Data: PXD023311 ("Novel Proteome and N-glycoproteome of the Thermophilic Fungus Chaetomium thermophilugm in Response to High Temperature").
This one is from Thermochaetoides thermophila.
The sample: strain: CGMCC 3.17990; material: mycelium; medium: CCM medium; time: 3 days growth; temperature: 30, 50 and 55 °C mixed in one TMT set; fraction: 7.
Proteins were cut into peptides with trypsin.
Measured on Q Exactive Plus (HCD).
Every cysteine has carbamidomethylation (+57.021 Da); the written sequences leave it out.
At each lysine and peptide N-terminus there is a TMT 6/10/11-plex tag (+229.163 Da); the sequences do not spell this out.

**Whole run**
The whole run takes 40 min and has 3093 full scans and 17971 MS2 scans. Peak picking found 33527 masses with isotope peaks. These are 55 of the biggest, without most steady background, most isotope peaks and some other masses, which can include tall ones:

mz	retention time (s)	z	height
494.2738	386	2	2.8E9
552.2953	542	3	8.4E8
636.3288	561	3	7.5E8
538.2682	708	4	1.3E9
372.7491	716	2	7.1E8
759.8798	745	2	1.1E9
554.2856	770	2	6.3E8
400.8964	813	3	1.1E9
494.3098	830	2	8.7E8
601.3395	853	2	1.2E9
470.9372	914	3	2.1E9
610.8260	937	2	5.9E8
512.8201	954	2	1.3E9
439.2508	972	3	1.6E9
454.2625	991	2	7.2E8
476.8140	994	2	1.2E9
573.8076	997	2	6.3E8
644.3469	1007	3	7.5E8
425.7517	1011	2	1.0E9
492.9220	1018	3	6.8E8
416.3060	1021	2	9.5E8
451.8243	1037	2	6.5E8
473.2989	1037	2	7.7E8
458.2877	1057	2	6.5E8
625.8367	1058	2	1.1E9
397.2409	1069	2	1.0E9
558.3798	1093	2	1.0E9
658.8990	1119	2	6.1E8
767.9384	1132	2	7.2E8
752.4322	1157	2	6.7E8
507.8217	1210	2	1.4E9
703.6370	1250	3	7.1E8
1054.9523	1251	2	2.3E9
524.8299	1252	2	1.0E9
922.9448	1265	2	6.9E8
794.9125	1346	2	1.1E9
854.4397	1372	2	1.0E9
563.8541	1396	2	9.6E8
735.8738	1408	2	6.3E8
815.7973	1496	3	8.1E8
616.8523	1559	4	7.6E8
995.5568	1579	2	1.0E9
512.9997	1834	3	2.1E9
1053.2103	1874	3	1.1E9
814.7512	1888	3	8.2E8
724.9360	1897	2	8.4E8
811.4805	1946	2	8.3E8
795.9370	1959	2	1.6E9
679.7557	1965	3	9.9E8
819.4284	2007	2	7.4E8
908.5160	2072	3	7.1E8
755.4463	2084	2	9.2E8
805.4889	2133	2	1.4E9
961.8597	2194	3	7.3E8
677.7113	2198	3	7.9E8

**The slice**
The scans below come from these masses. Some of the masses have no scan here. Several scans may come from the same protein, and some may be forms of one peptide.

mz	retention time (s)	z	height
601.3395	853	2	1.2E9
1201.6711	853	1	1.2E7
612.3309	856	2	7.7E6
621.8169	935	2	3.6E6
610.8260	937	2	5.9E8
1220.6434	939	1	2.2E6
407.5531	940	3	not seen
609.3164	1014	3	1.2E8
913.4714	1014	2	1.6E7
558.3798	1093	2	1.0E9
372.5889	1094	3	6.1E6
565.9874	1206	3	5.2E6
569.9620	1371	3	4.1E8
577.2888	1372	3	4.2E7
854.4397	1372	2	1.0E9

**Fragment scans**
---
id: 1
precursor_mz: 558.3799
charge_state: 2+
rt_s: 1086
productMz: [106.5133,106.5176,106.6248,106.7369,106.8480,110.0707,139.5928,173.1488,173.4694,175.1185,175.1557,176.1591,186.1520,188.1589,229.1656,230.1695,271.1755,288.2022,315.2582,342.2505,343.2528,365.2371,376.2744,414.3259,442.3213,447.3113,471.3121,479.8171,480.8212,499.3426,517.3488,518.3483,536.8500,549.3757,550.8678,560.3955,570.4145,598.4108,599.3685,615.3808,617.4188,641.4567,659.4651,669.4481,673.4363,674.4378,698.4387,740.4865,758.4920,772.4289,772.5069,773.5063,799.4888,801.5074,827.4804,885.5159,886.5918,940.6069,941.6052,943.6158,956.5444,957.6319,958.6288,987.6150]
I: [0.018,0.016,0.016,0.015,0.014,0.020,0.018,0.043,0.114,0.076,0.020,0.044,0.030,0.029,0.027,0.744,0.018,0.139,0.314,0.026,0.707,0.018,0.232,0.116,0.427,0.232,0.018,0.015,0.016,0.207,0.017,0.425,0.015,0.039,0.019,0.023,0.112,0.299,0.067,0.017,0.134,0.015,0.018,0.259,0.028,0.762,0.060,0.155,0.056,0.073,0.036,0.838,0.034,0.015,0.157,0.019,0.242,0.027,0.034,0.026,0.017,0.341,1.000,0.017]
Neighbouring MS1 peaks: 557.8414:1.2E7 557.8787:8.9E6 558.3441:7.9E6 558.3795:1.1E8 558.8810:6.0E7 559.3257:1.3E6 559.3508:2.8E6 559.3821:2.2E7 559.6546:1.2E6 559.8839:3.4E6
Explained peaks:
y1 376.2744
y2 447.3113
y3 518.3483
y4 617.4188
y5 674.4378
y6 773.5063
b1 343.2528
b2 442.3213
b3 499.3426
b4 598.4108
b5 669.4481
b6 740.4865
a1 315.2582
a2 414.3259
a4 570.4145
a5 641.4567
precursor-H2O++ 549.3757
cleaved tag 230.1695
Proposed sequence: LVGVAAK, probability 99%
Protein: Iron-sulfur cluster biogenesis chaperone, mitochondrial (CTHT_0033740, G0S5V3, Chaetomium thermophilum)
Probable second peptide in the scan: LGAQVELR/2 at m/z 557.84, with y1 175.1185, y2 288.2022, b3 471.3121, b4 599.3685, b5 698.4387, y7 772.4289, b6 827.4804

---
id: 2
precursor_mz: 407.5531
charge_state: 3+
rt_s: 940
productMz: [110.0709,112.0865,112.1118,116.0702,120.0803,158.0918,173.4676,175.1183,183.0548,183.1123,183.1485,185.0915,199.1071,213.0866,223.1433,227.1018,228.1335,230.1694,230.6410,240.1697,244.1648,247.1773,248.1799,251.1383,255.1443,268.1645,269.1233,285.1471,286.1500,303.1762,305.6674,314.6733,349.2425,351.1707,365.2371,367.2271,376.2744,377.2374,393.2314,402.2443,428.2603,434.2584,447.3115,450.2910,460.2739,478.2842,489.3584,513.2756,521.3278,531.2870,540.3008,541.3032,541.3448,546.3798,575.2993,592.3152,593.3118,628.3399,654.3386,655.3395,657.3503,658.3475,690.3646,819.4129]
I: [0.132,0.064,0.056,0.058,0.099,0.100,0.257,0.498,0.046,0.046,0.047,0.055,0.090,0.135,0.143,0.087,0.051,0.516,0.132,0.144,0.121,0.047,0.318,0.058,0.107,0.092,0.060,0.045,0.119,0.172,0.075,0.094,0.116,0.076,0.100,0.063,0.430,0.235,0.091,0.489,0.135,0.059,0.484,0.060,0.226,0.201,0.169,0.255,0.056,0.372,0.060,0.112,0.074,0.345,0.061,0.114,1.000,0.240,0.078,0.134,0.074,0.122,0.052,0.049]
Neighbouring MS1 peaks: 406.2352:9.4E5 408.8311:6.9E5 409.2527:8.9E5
Explained peaks:
y1 175.1183
y2 303.1762
y3 402.2443
y4 531.2870
y5 628.3399
y5++ 314.6733
b1 377.2374
b2 478.2842
b3 593.3118
b4 690.3646
b5 819.4129
y1-NH3 158.0918
y2-NH3 286.1500
y4-H2O 513.2756
y5-H2O++ 305.6674
b2-H2O 460.2739
b3-H2O 575.2993
a1 349.2425
a2 450.2910
DP-CO internal 185.0915
PE-CO internal 199.1071
DP internal 213.0866
PE internal 227.1018
VQ internal 228.1335
R-NH3 immonium 112.0865
F immonium 120.0803
cleaved tag 230.1694
Proposed sequence: FTDPEVQR, probability 99%
Protein: Iron-sulfur cluster biogenesis chaperone, mitochondrial (CTHT_0033740, G0S5V3, Chaetomium thermophilum)

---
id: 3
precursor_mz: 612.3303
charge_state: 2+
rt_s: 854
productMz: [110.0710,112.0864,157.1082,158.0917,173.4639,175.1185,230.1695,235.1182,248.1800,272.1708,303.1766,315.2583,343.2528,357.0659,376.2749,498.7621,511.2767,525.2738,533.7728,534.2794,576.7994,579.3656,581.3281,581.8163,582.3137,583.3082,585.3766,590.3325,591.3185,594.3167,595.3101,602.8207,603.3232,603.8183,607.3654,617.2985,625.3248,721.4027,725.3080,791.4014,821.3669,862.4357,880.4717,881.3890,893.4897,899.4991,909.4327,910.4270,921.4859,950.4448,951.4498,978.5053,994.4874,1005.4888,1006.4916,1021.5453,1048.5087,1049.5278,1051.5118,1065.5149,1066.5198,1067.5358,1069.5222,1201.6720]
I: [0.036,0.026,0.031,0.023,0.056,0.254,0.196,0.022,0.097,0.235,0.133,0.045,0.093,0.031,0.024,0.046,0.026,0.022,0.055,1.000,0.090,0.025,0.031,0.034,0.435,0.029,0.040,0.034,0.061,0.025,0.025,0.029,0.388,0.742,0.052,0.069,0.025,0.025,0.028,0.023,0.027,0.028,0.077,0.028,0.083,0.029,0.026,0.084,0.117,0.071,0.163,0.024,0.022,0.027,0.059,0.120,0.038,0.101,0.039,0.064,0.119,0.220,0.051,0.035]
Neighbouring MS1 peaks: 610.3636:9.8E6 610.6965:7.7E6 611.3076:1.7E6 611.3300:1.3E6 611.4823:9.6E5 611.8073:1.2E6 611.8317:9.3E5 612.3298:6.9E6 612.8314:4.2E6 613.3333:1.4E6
Explained peaks:
y1 175.1185
y3 303.1766
y6 617.2985
b1 343.2528
b3 607.3654
b4 721.4027
b6 921.4859
b7 978.5053
y1-H2O 157.1082
y1-NH3 158.0917
a1 315.2583
a3 579.3656
a6 893.4897
precursor-H2O++ 603.3232
precursor-NH3++ 603.8183
R-NH3 immonium 112.0864
cleaved tag 230.1695
Proposed sequence: IIENAEGAR with a sodium ion in place of a proton (+21.982 Da) (unlocalised), probability 90%
Protein: Iron-sulfur cluster biogenesis chaperone, mitochondrial (CTHT_0033740, G0S5V3, Chaetomium thermophilum)

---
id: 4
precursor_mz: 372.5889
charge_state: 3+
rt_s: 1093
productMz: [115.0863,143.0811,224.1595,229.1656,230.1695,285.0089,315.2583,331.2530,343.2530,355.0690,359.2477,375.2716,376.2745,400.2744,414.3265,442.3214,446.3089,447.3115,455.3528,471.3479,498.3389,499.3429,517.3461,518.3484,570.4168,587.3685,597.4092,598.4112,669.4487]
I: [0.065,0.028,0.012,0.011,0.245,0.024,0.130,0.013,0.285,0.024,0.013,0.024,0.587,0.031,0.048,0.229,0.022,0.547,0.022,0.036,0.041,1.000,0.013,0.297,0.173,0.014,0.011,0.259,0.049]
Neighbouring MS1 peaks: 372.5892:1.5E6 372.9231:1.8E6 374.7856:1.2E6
The same neutral mass as scan 1, at another charge and at about the same time. The peaks in common include scan 1's b1, b2, b3, b4, b5, y1, y2 and y3.
Explained peaks:
y1 376.2745
y2 447.3115
y2++ 224.1595
y3 518.3484
b1 343.2530
b2 442.3214
b3 499.3429
b4 598.4112
b5 669.4487
y1-NH3 359.2477
a1 315.2583
a2 414.3265
a3 471.3479
a4 570.4168
AA-CO internal 115.0863
AA internal 143.0811
cleaved tag 230.1695
Proposed sequence: LVGVAAK, probability 99%
Protein: Iron-sulfur cluster biogenesis chaperone, mitochondrial (CTHT_0033740, G0S5V3, Chaetomium thermophilum)

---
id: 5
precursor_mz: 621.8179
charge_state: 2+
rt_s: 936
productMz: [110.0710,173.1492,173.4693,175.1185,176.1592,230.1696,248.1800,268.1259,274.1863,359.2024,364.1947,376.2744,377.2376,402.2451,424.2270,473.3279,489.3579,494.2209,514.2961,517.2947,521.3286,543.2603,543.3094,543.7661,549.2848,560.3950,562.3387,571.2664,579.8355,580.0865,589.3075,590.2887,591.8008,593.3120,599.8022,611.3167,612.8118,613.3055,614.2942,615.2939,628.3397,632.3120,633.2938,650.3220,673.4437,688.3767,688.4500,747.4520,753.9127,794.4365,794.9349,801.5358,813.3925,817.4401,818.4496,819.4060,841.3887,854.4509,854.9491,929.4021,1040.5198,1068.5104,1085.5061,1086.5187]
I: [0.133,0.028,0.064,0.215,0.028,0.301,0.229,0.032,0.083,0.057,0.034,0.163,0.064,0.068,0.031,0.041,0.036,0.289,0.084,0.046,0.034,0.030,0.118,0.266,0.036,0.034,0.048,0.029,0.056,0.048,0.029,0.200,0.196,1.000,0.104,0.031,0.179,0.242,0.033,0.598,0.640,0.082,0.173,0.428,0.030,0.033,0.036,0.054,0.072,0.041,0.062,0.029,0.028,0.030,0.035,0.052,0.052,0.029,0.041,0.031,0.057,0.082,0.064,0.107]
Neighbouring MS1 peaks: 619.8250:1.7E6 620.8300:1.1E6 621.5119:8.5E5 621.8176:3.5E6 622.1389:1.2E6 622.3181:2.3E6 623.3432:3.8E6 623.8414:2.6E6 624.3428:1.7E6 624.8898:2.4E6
Against scan 2, this peptide measures about 21.98 Da heavier. The peaks in common include scan 2's b1, b3, y1 and y3. Moved by the same mass: scan 2's b5 to 841.3887, y5 to 650.3220.
Explained peaks:
y1 175.1185
y3 402.2451
y5 650.3220
b1 377.2376
b3 593.3120
b5 841.3887
b7 1068.5104
y5-H2O 632.3120
y5-NH3 633.2938
a5 813.3925
a7 1040.5198
precursor-H2O++ 612.8118
precursor-NH3++ 613.3055
cleaved tag 230.1696
Proposed sequence: FTDPEVQR and a sodium ion in place of a proton (+21.982 Da), position not fixed by the fragments, probability 90%
Protein: Iron-sulfur cluster biogenesis chaperone, mitochondrial (CTHT_0033740, G0S5V3, Chaetomium thermophilum)

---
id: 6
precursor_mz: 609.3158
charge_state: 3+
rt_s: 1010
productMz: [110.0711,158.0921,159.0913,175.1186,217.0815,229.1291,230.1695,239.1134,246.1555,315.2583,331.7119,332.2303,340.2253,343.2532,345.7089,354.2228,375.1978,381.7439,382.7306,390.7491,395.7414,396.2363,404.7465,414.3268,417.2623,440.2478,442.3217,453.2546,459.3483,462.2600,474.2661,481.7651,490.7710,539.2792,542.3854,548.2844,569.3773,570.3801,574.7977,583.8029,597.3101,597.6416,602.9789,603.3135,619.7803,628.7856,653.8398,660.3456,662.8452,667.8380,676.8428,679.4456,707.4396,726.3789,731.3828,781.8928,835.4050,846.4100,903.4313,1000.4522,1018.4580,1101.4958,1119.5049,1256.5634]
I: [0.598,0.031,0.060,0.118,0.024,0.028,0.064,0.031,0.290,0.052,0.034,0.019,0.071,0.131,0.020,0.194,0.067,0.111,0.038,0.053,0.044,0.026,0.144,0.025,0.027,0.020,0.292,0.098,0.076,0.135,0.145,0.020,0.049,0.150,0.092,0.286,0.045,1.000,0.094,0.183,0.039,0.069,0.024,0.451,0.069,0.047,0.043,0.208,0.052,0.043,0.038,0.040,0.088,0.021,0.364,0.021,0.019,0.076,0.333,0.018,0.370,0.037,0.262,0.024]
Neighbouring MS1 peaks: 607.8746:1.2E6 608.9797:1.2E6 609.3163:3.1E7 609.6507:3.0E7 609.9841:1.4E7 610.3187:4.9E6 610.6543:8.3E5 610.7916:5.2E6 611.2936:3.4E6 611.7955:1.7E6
Explained peaks:
y1 175.1186
y2 246.1555
y3 375.1978
y4 474.2661
y5 660.3456
y6 731.3828
y7 846.4100
y8 903.4313
y9 1018.4580
y10 1119.5049
y11 1256.5634
y11++ 628.7856
b1 343.2532
b2 442.3217
b3 570.3801
b4 707.4396
b4++ 354.2228
b5++ 404.7465
b6++ 462.2600
b7++ 490.7710
b8++ 548.2844
b9++ 583.8029
b10++ 676.8428
b11++ 726.3789
y1-NH3 158.0921
y2-NH3 229.1291
y9-H2O 1000.4522
y10-H2O 1101.4958
y11-H2O++ 619.7803
b4-NH3++ 345.7089
b5-H2O++ 395.7414
b5-NH3++ 396.2363
b6-H2O++ 453.2546
b7-H2O++ 481.7651
b8-H2O++ 539.2792
b9-H2O++ 574.7977
b10-H2O++ 667.8380
b12-H2O++ 781.8928
a1 315.2583
a2 414.3268
a3 542.3854
a4 679.4456
precursor-H2O+++ 603.3135
TN(+0.98) internal 217.0815
HT internal 239.1134
H immonium 110.0711
W immonium 159.0913
cleaved tag 230.1695
Proposed sequence: IVQHTN(+0.98)GDAWVEAR, probability 99%
Protein: Iron-sulfur cluster biogenesis chaperone, mitochondrial (CTHT_0033740, G0S5V3, Chaetomium thermophilum)

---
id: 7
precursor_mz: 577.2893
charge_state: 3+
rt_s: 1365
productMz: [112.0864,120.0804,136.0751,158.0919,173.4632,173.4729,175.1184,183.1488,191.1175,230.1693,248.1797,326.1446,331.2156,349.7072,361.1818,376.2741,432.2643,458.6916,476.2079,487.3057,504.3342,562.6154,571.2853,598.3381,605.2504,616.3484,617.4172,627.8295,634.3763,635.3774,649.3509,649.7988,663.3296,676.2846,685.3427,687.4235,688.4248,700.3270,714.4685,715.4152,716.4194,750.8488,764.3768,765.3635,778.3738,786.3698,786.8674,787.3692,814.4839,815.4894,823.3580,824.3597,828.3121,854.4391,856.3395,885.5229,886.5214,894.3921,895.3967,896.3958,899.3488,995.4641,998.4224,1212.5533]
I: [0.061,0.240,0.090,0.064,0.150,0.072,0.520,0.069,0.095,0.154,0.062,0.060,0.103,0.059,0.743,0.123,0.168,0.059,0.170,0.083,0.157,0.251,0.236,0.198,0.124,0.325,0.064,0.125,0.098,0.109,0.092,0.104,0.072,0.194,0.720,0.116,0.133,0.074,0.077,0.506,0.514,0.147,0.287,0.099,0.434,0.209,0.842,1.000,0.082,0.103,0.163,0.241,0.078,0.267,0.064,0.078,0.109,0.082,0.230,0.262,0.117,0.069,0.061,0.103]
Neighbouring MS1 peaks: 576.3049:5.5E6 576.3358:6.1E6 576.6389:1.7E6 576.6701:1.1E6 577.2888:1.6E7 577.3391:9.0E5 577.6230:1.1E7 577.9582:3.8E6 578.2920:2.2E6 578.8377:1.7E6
Explained peaks: -
Proposed sequence: not identified

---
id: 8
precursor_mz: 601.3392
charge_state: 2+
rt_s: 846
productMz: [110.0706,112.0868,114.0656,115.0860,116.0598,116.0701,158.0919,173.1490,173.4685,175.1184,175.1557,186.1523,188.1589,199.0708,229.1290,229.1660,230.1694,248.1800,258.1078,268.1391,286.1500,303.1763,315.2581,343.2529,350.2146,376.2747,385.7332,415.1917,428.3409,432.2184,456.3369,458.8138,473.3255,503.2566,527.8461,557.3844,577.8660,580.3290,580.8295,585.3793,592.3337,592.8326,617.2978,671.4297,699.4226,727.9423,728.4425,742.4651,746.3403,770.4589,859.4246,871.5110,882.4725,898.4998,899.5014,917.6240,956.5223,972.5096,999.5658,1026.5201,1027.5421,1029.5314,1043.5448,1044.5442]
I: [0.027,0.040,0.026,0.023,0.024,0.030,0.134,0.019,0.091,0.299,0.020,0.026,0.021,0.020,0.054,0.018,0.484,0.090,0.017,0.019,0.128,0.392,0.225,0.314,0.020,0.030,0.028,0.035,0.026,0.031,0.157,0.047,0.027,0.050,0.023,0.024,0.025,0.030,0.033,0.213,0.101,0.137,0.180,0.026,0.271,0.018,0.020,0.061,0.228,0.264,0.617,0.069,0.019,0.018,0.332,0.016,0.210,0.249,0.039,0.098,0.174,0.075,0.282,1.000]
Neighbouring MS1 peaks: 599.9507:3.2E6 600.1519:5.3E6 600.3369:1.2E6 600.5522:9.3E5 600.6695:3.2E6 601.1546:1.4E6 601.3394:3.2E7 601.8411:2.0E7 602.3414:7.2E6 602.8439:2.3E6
Against scan 3, this peptide measures about 21.98 Da lighter. Recurring here: scan 3's b1, y1, y3 and y6. Moved by the same mass: that scan's b3 to 585.3793, b4 to 699.4226, b6 to 899.5014, b7 to 956.5223.
Explained peaks:
y1 175.1184
y3 303.1763
y4 432.2184
y5 503.2566
y6 617.2978
y7 746.3403
y8 859.4246
b1 343.2529
b2 456.3369
b3 585.3793
b4 699.4226
b5 770.4589
b6 899.5014
b7 956.5223
y1-NH3 158.0919
y2-NH3 229.1290
y3-NH3 286.1500
y4-NH3 415.1917
b6-NH3 882.4725
a1 315.2581
a2 428.3409
a3 557.3844
a4 671.4297
a5 742.4651
a6 871.5110
precursor-H2O++ 592.3337
AEG internal 258.1078
R-NH3 immonium 112.0868
cleaved tag 230.1694
precursor-H2O++ isotope 592.8326
Proposed sequence: IIENAEGAR, probability 99%
Protein: Iron-sulfur cluster biogenesis chaperone, mitochondrial (CTHT_0033740, G0S5V3, Chaetomium thermophilum)

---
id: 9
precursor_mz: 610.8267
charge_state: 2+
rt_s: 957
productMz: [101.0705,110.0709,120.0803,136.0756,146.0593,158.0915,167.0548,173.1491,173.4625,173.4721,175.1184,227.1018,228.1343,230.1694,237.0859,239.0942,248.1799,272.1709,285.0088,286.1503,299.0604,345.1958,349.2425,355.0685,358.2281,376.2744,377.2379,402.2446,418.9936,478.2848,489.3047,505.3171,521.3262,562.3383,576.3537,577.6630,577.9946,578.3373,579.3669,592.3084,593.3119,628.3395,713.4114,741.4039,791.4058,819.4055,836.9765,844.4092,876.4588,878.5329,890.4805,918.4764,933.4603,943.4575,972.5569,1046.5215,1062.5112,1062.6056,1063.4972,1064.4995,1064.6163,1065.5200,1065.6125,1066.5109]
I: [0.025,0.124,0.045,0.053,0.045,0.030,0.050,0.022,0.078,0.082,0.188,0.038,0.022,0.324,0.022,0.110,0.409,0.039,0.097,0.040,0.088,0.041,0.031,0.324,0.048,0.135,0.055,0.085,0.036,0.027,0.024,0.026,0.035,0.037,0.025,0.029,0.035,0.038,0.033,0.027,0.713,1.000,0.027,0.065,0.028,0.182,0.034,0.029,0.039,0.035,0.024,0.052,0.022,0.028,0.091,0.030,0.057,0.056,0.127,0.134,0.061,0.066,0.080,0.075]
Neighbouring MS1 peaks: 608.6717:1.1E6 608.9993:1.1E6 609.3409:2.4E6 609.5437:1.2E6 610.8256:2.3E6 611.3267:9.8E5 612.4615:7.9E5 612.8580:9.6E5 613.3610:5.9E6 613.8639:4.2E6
The same neutral mass as scan 2, in a different charge state and at about the same time. Recurring here: scan 2's b1, b2, b3, b5, y1, y3 and y5.
Explained peaks:
y1 175.1184
y3 402.2446
y5 628.3395
y7 844.4092
b1 377.2379
b2 478.2848
b3 593.3119
b5 819.4055
b6 918.4764
y1-NH3 158.0915
y2-NH3 286.1503
a1 349.2425
a5 791.4058
a6 890.4805
PE internal 227.1018
VQ internal 228.1343
Q immonium 101.0705
F immonium 120.0803
cleaved tag 230.1694
Proposed sequence: FTDPEVQR, probability 99%
Protein: Iron-sulfur cluster biogenesis chaperone, mitochondrial (CTHT_0033740, G0S5V3, Chaetomium thermophilum)

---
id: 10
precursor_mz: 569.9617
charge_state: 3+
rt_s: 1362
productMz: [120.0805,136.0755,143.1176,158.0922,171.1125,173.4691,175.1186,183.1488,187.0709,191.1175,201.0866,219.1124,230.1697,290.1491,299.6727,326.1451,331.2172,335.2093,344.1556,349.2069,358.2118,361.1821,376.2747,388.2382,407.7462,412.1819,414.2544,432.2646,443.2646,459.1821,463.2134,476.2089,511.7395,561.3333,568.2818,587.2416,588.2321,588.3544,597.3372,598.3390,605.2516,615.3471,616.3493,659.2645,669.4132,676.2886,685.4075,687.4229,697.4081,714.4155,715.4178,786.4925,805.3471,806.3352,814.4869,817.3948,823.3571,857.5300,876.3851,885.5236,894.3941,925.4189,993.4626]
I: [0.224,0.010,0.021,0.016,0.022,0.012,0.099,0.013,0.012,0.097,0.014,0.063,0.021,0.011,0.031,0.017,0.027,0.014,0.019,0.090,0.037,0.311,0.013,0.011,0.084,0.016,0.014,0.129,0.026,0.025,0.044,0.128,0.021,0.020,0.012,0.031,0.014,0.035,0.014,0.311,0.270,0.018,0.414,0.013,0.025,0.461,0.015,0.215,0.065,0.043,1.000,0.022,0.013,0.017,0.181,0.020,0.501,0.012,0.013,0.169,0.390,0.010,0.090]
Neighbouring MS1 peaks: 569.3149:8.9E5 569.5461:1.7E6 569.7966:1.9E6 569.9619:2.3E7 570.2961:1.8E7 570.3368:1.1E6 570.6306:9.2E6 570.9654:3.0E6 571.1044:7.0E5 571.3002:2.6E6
Explained peaks:
y1 175.1186
y3 361.1821
y4 476.2089
y5 605.2516
y6 676.2886
y7 823.3571
y7++ 412.1819
y8 894.3941
y9 993.4626
b1 331.2172
b2 432.2646
b4 616.3493
b5 715.4178
b6 814.4869
b7 885.5236
y1-NH3 158.0922
y3-NH3 344.1556
y4-NH3 459.1821
y5-H2O 587.2416
y6-NH3 659.2645
y7-H2O 805.3471
y7-NH3 806.3352
y8-H2O 876.3851
b2-H2O 414.2544
b4-H2O 598.3390
b5-H2O 697.4081
a4 588.3544
a5 687.4229
a6 786.4925
a7 857.5300
VA-CO internal 143.1176
VA internal 171.1125
GE internal 187.0709
AF-CO internal 191.1175
AE internal 201.0866
AF internal 219.1124
AFA internal 290.1491
F immonium 120.0805
cleaved tag 230.1697
Proposed sequence: TTPSVVAFAEDGER, probability 99%
Protein: Iron-sulfur cluster biogenesis chaperone, mitochondrial (CTHT_0033740, G0S5V3, Chaetomium thermophilum)

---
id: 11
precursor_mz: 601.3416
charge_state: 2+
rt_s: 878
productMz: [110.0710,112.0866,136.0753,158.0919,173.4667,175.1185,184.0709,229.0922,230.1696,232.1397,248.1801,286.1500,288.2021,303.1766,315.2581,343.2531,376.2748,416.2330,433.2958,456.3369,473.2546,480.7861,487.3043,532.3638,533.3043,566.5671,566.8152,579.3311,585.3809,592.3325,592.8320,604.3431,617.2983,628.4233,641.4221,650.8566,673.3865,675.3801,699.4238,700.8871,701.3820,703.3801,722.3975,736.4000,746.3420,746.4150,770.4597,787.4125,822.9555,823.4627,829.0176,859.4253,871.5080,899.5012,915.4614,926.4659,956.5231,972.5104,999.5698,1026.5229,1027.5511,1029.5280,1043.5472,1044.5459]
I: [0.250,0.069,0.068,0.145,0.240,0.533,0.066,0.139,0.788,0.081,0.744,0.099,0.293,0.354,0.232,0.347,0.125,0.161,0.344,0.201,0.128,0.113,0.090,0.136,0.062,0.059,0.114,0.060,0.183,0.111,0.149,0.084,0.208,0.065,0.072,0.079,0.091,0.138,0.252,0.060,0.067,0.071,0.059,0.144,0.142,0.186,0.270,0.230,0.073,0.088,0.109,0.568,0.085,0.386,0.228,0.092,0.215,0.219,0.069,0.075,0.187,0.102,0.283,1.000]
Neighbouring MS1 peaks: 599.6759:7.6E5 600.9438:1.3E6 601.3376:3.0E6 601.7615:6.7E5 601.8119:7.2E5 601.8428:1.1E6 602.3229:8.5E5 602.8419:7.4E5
Same precursor as scan 8. Recurring here: that scan's b5, b6, b7, y1, y3, y6, y7 and y8.
Explained peaks:
y1 175.1185
y3 303.1766
y6 617.2983
y7 746.3420
y8 859.4253
b1 343.2531
b2 456.3369
b3 585.3809
b4 699.4238
b5 770.4597
b6 899.5012
b7 956.5231
b8 1027.5511
y1-NH3 158.0919
y3-NH3 286.1500
a1 315.2581
a6 871.5080
a8 999.5698
precursor-H2O++ 592.3325
R-NH3 immonium 112.0866
cleaved tag 230.1696
precursor-H2O++ isotope 592.8320
Proposed sequence: IIENAEGAR, probability 99%
Protein: Iron-sulfur cluster biogenesis chaperone, mitochondrial (CTHT_0033740, G0S5V3, Chaetomium thermophilum)

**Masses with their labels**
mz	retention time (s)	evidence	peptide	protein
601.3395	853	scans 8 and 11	IIENAEGAR	Iron-sulfur cluster biogenesis chaperone, mitochondrial (G0S5V3)
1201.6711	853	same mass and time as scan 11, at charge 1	IIENAEGAR	Iron-sulfur cluster biogenesis chaperone, mitochondrial (G0S5V3)
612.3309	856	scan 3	IIENAEGAR with a sodium ion in place of a proton (+21.982 Da) (unlocalised)	Iron-sulfur cluster biogenesis chaperone, mitochondrial (G0S5V3)
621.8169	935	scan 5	FTDPEVQR and a sodium ion in place of a proton (+21.982 Da), position not fixed by the fragments	Iron-sulfur cluster biogenesis chaperone, mitochondrial (G0S5V3)
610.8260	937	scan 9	FTDPEVQR	Iron-sulfur cluster biogenesis chaperone, mitochondrial (G0S5V3)
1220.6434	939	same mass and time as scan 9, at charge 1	FTDPEVQR	Iron-sulfur cluster biogenesis chaperone, mitochondrial (G0S5V3)
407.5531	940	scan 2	FTDPEVQR	Iron-sulfur cluster biogenesis chaperone, mitochondrial (G0S5V3)
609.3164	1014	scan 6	IVQHTN(+0.98)GDAWVEAR	Iron-sulfur cluster biogenesis chaperone, mitochondrial (G0S5V3)
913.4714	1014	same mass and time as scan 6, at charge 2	IVQHTN(+0.98)GDAWVEAR	Iron-sulfur cluster biogenesis chaperone, mitochondrial (G0S5V3)
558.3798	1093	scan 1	LVGVAAK	Iron-sulfur cluster biogenesis chaperone, mitochondrial (G0S5V3)
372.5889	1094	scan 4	LVGVAAK	Iron-sulfur cluster biogenesis chaperone, mitochondrial (G0S5V3)
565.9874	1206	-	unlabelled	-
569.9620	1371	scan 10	TTPSVVAFAEDGER	Iron-sulfur cluster biogenesis chaperone, mitochondrial (G0S5V3)
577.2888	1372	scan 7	unlabelled	-
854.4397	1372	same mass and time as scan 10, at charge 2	TTPSVVAFAEDGER	Iron-sulfur cluster biogenesis chaperone, mitochondrial (G0S5V3)

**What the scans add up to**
- Scans 1, 2, 3, 4, 5, 6, 8, 9, 10 and 11: 5 peptides of Iron-sulfur cluster biogenesis chaperone, mitochondrial (CTHT_0033740, G0S5V3, Chaetomium thermophilum). These scans cover residues 65-94, 116-123 and 132-145 of its 663 residues.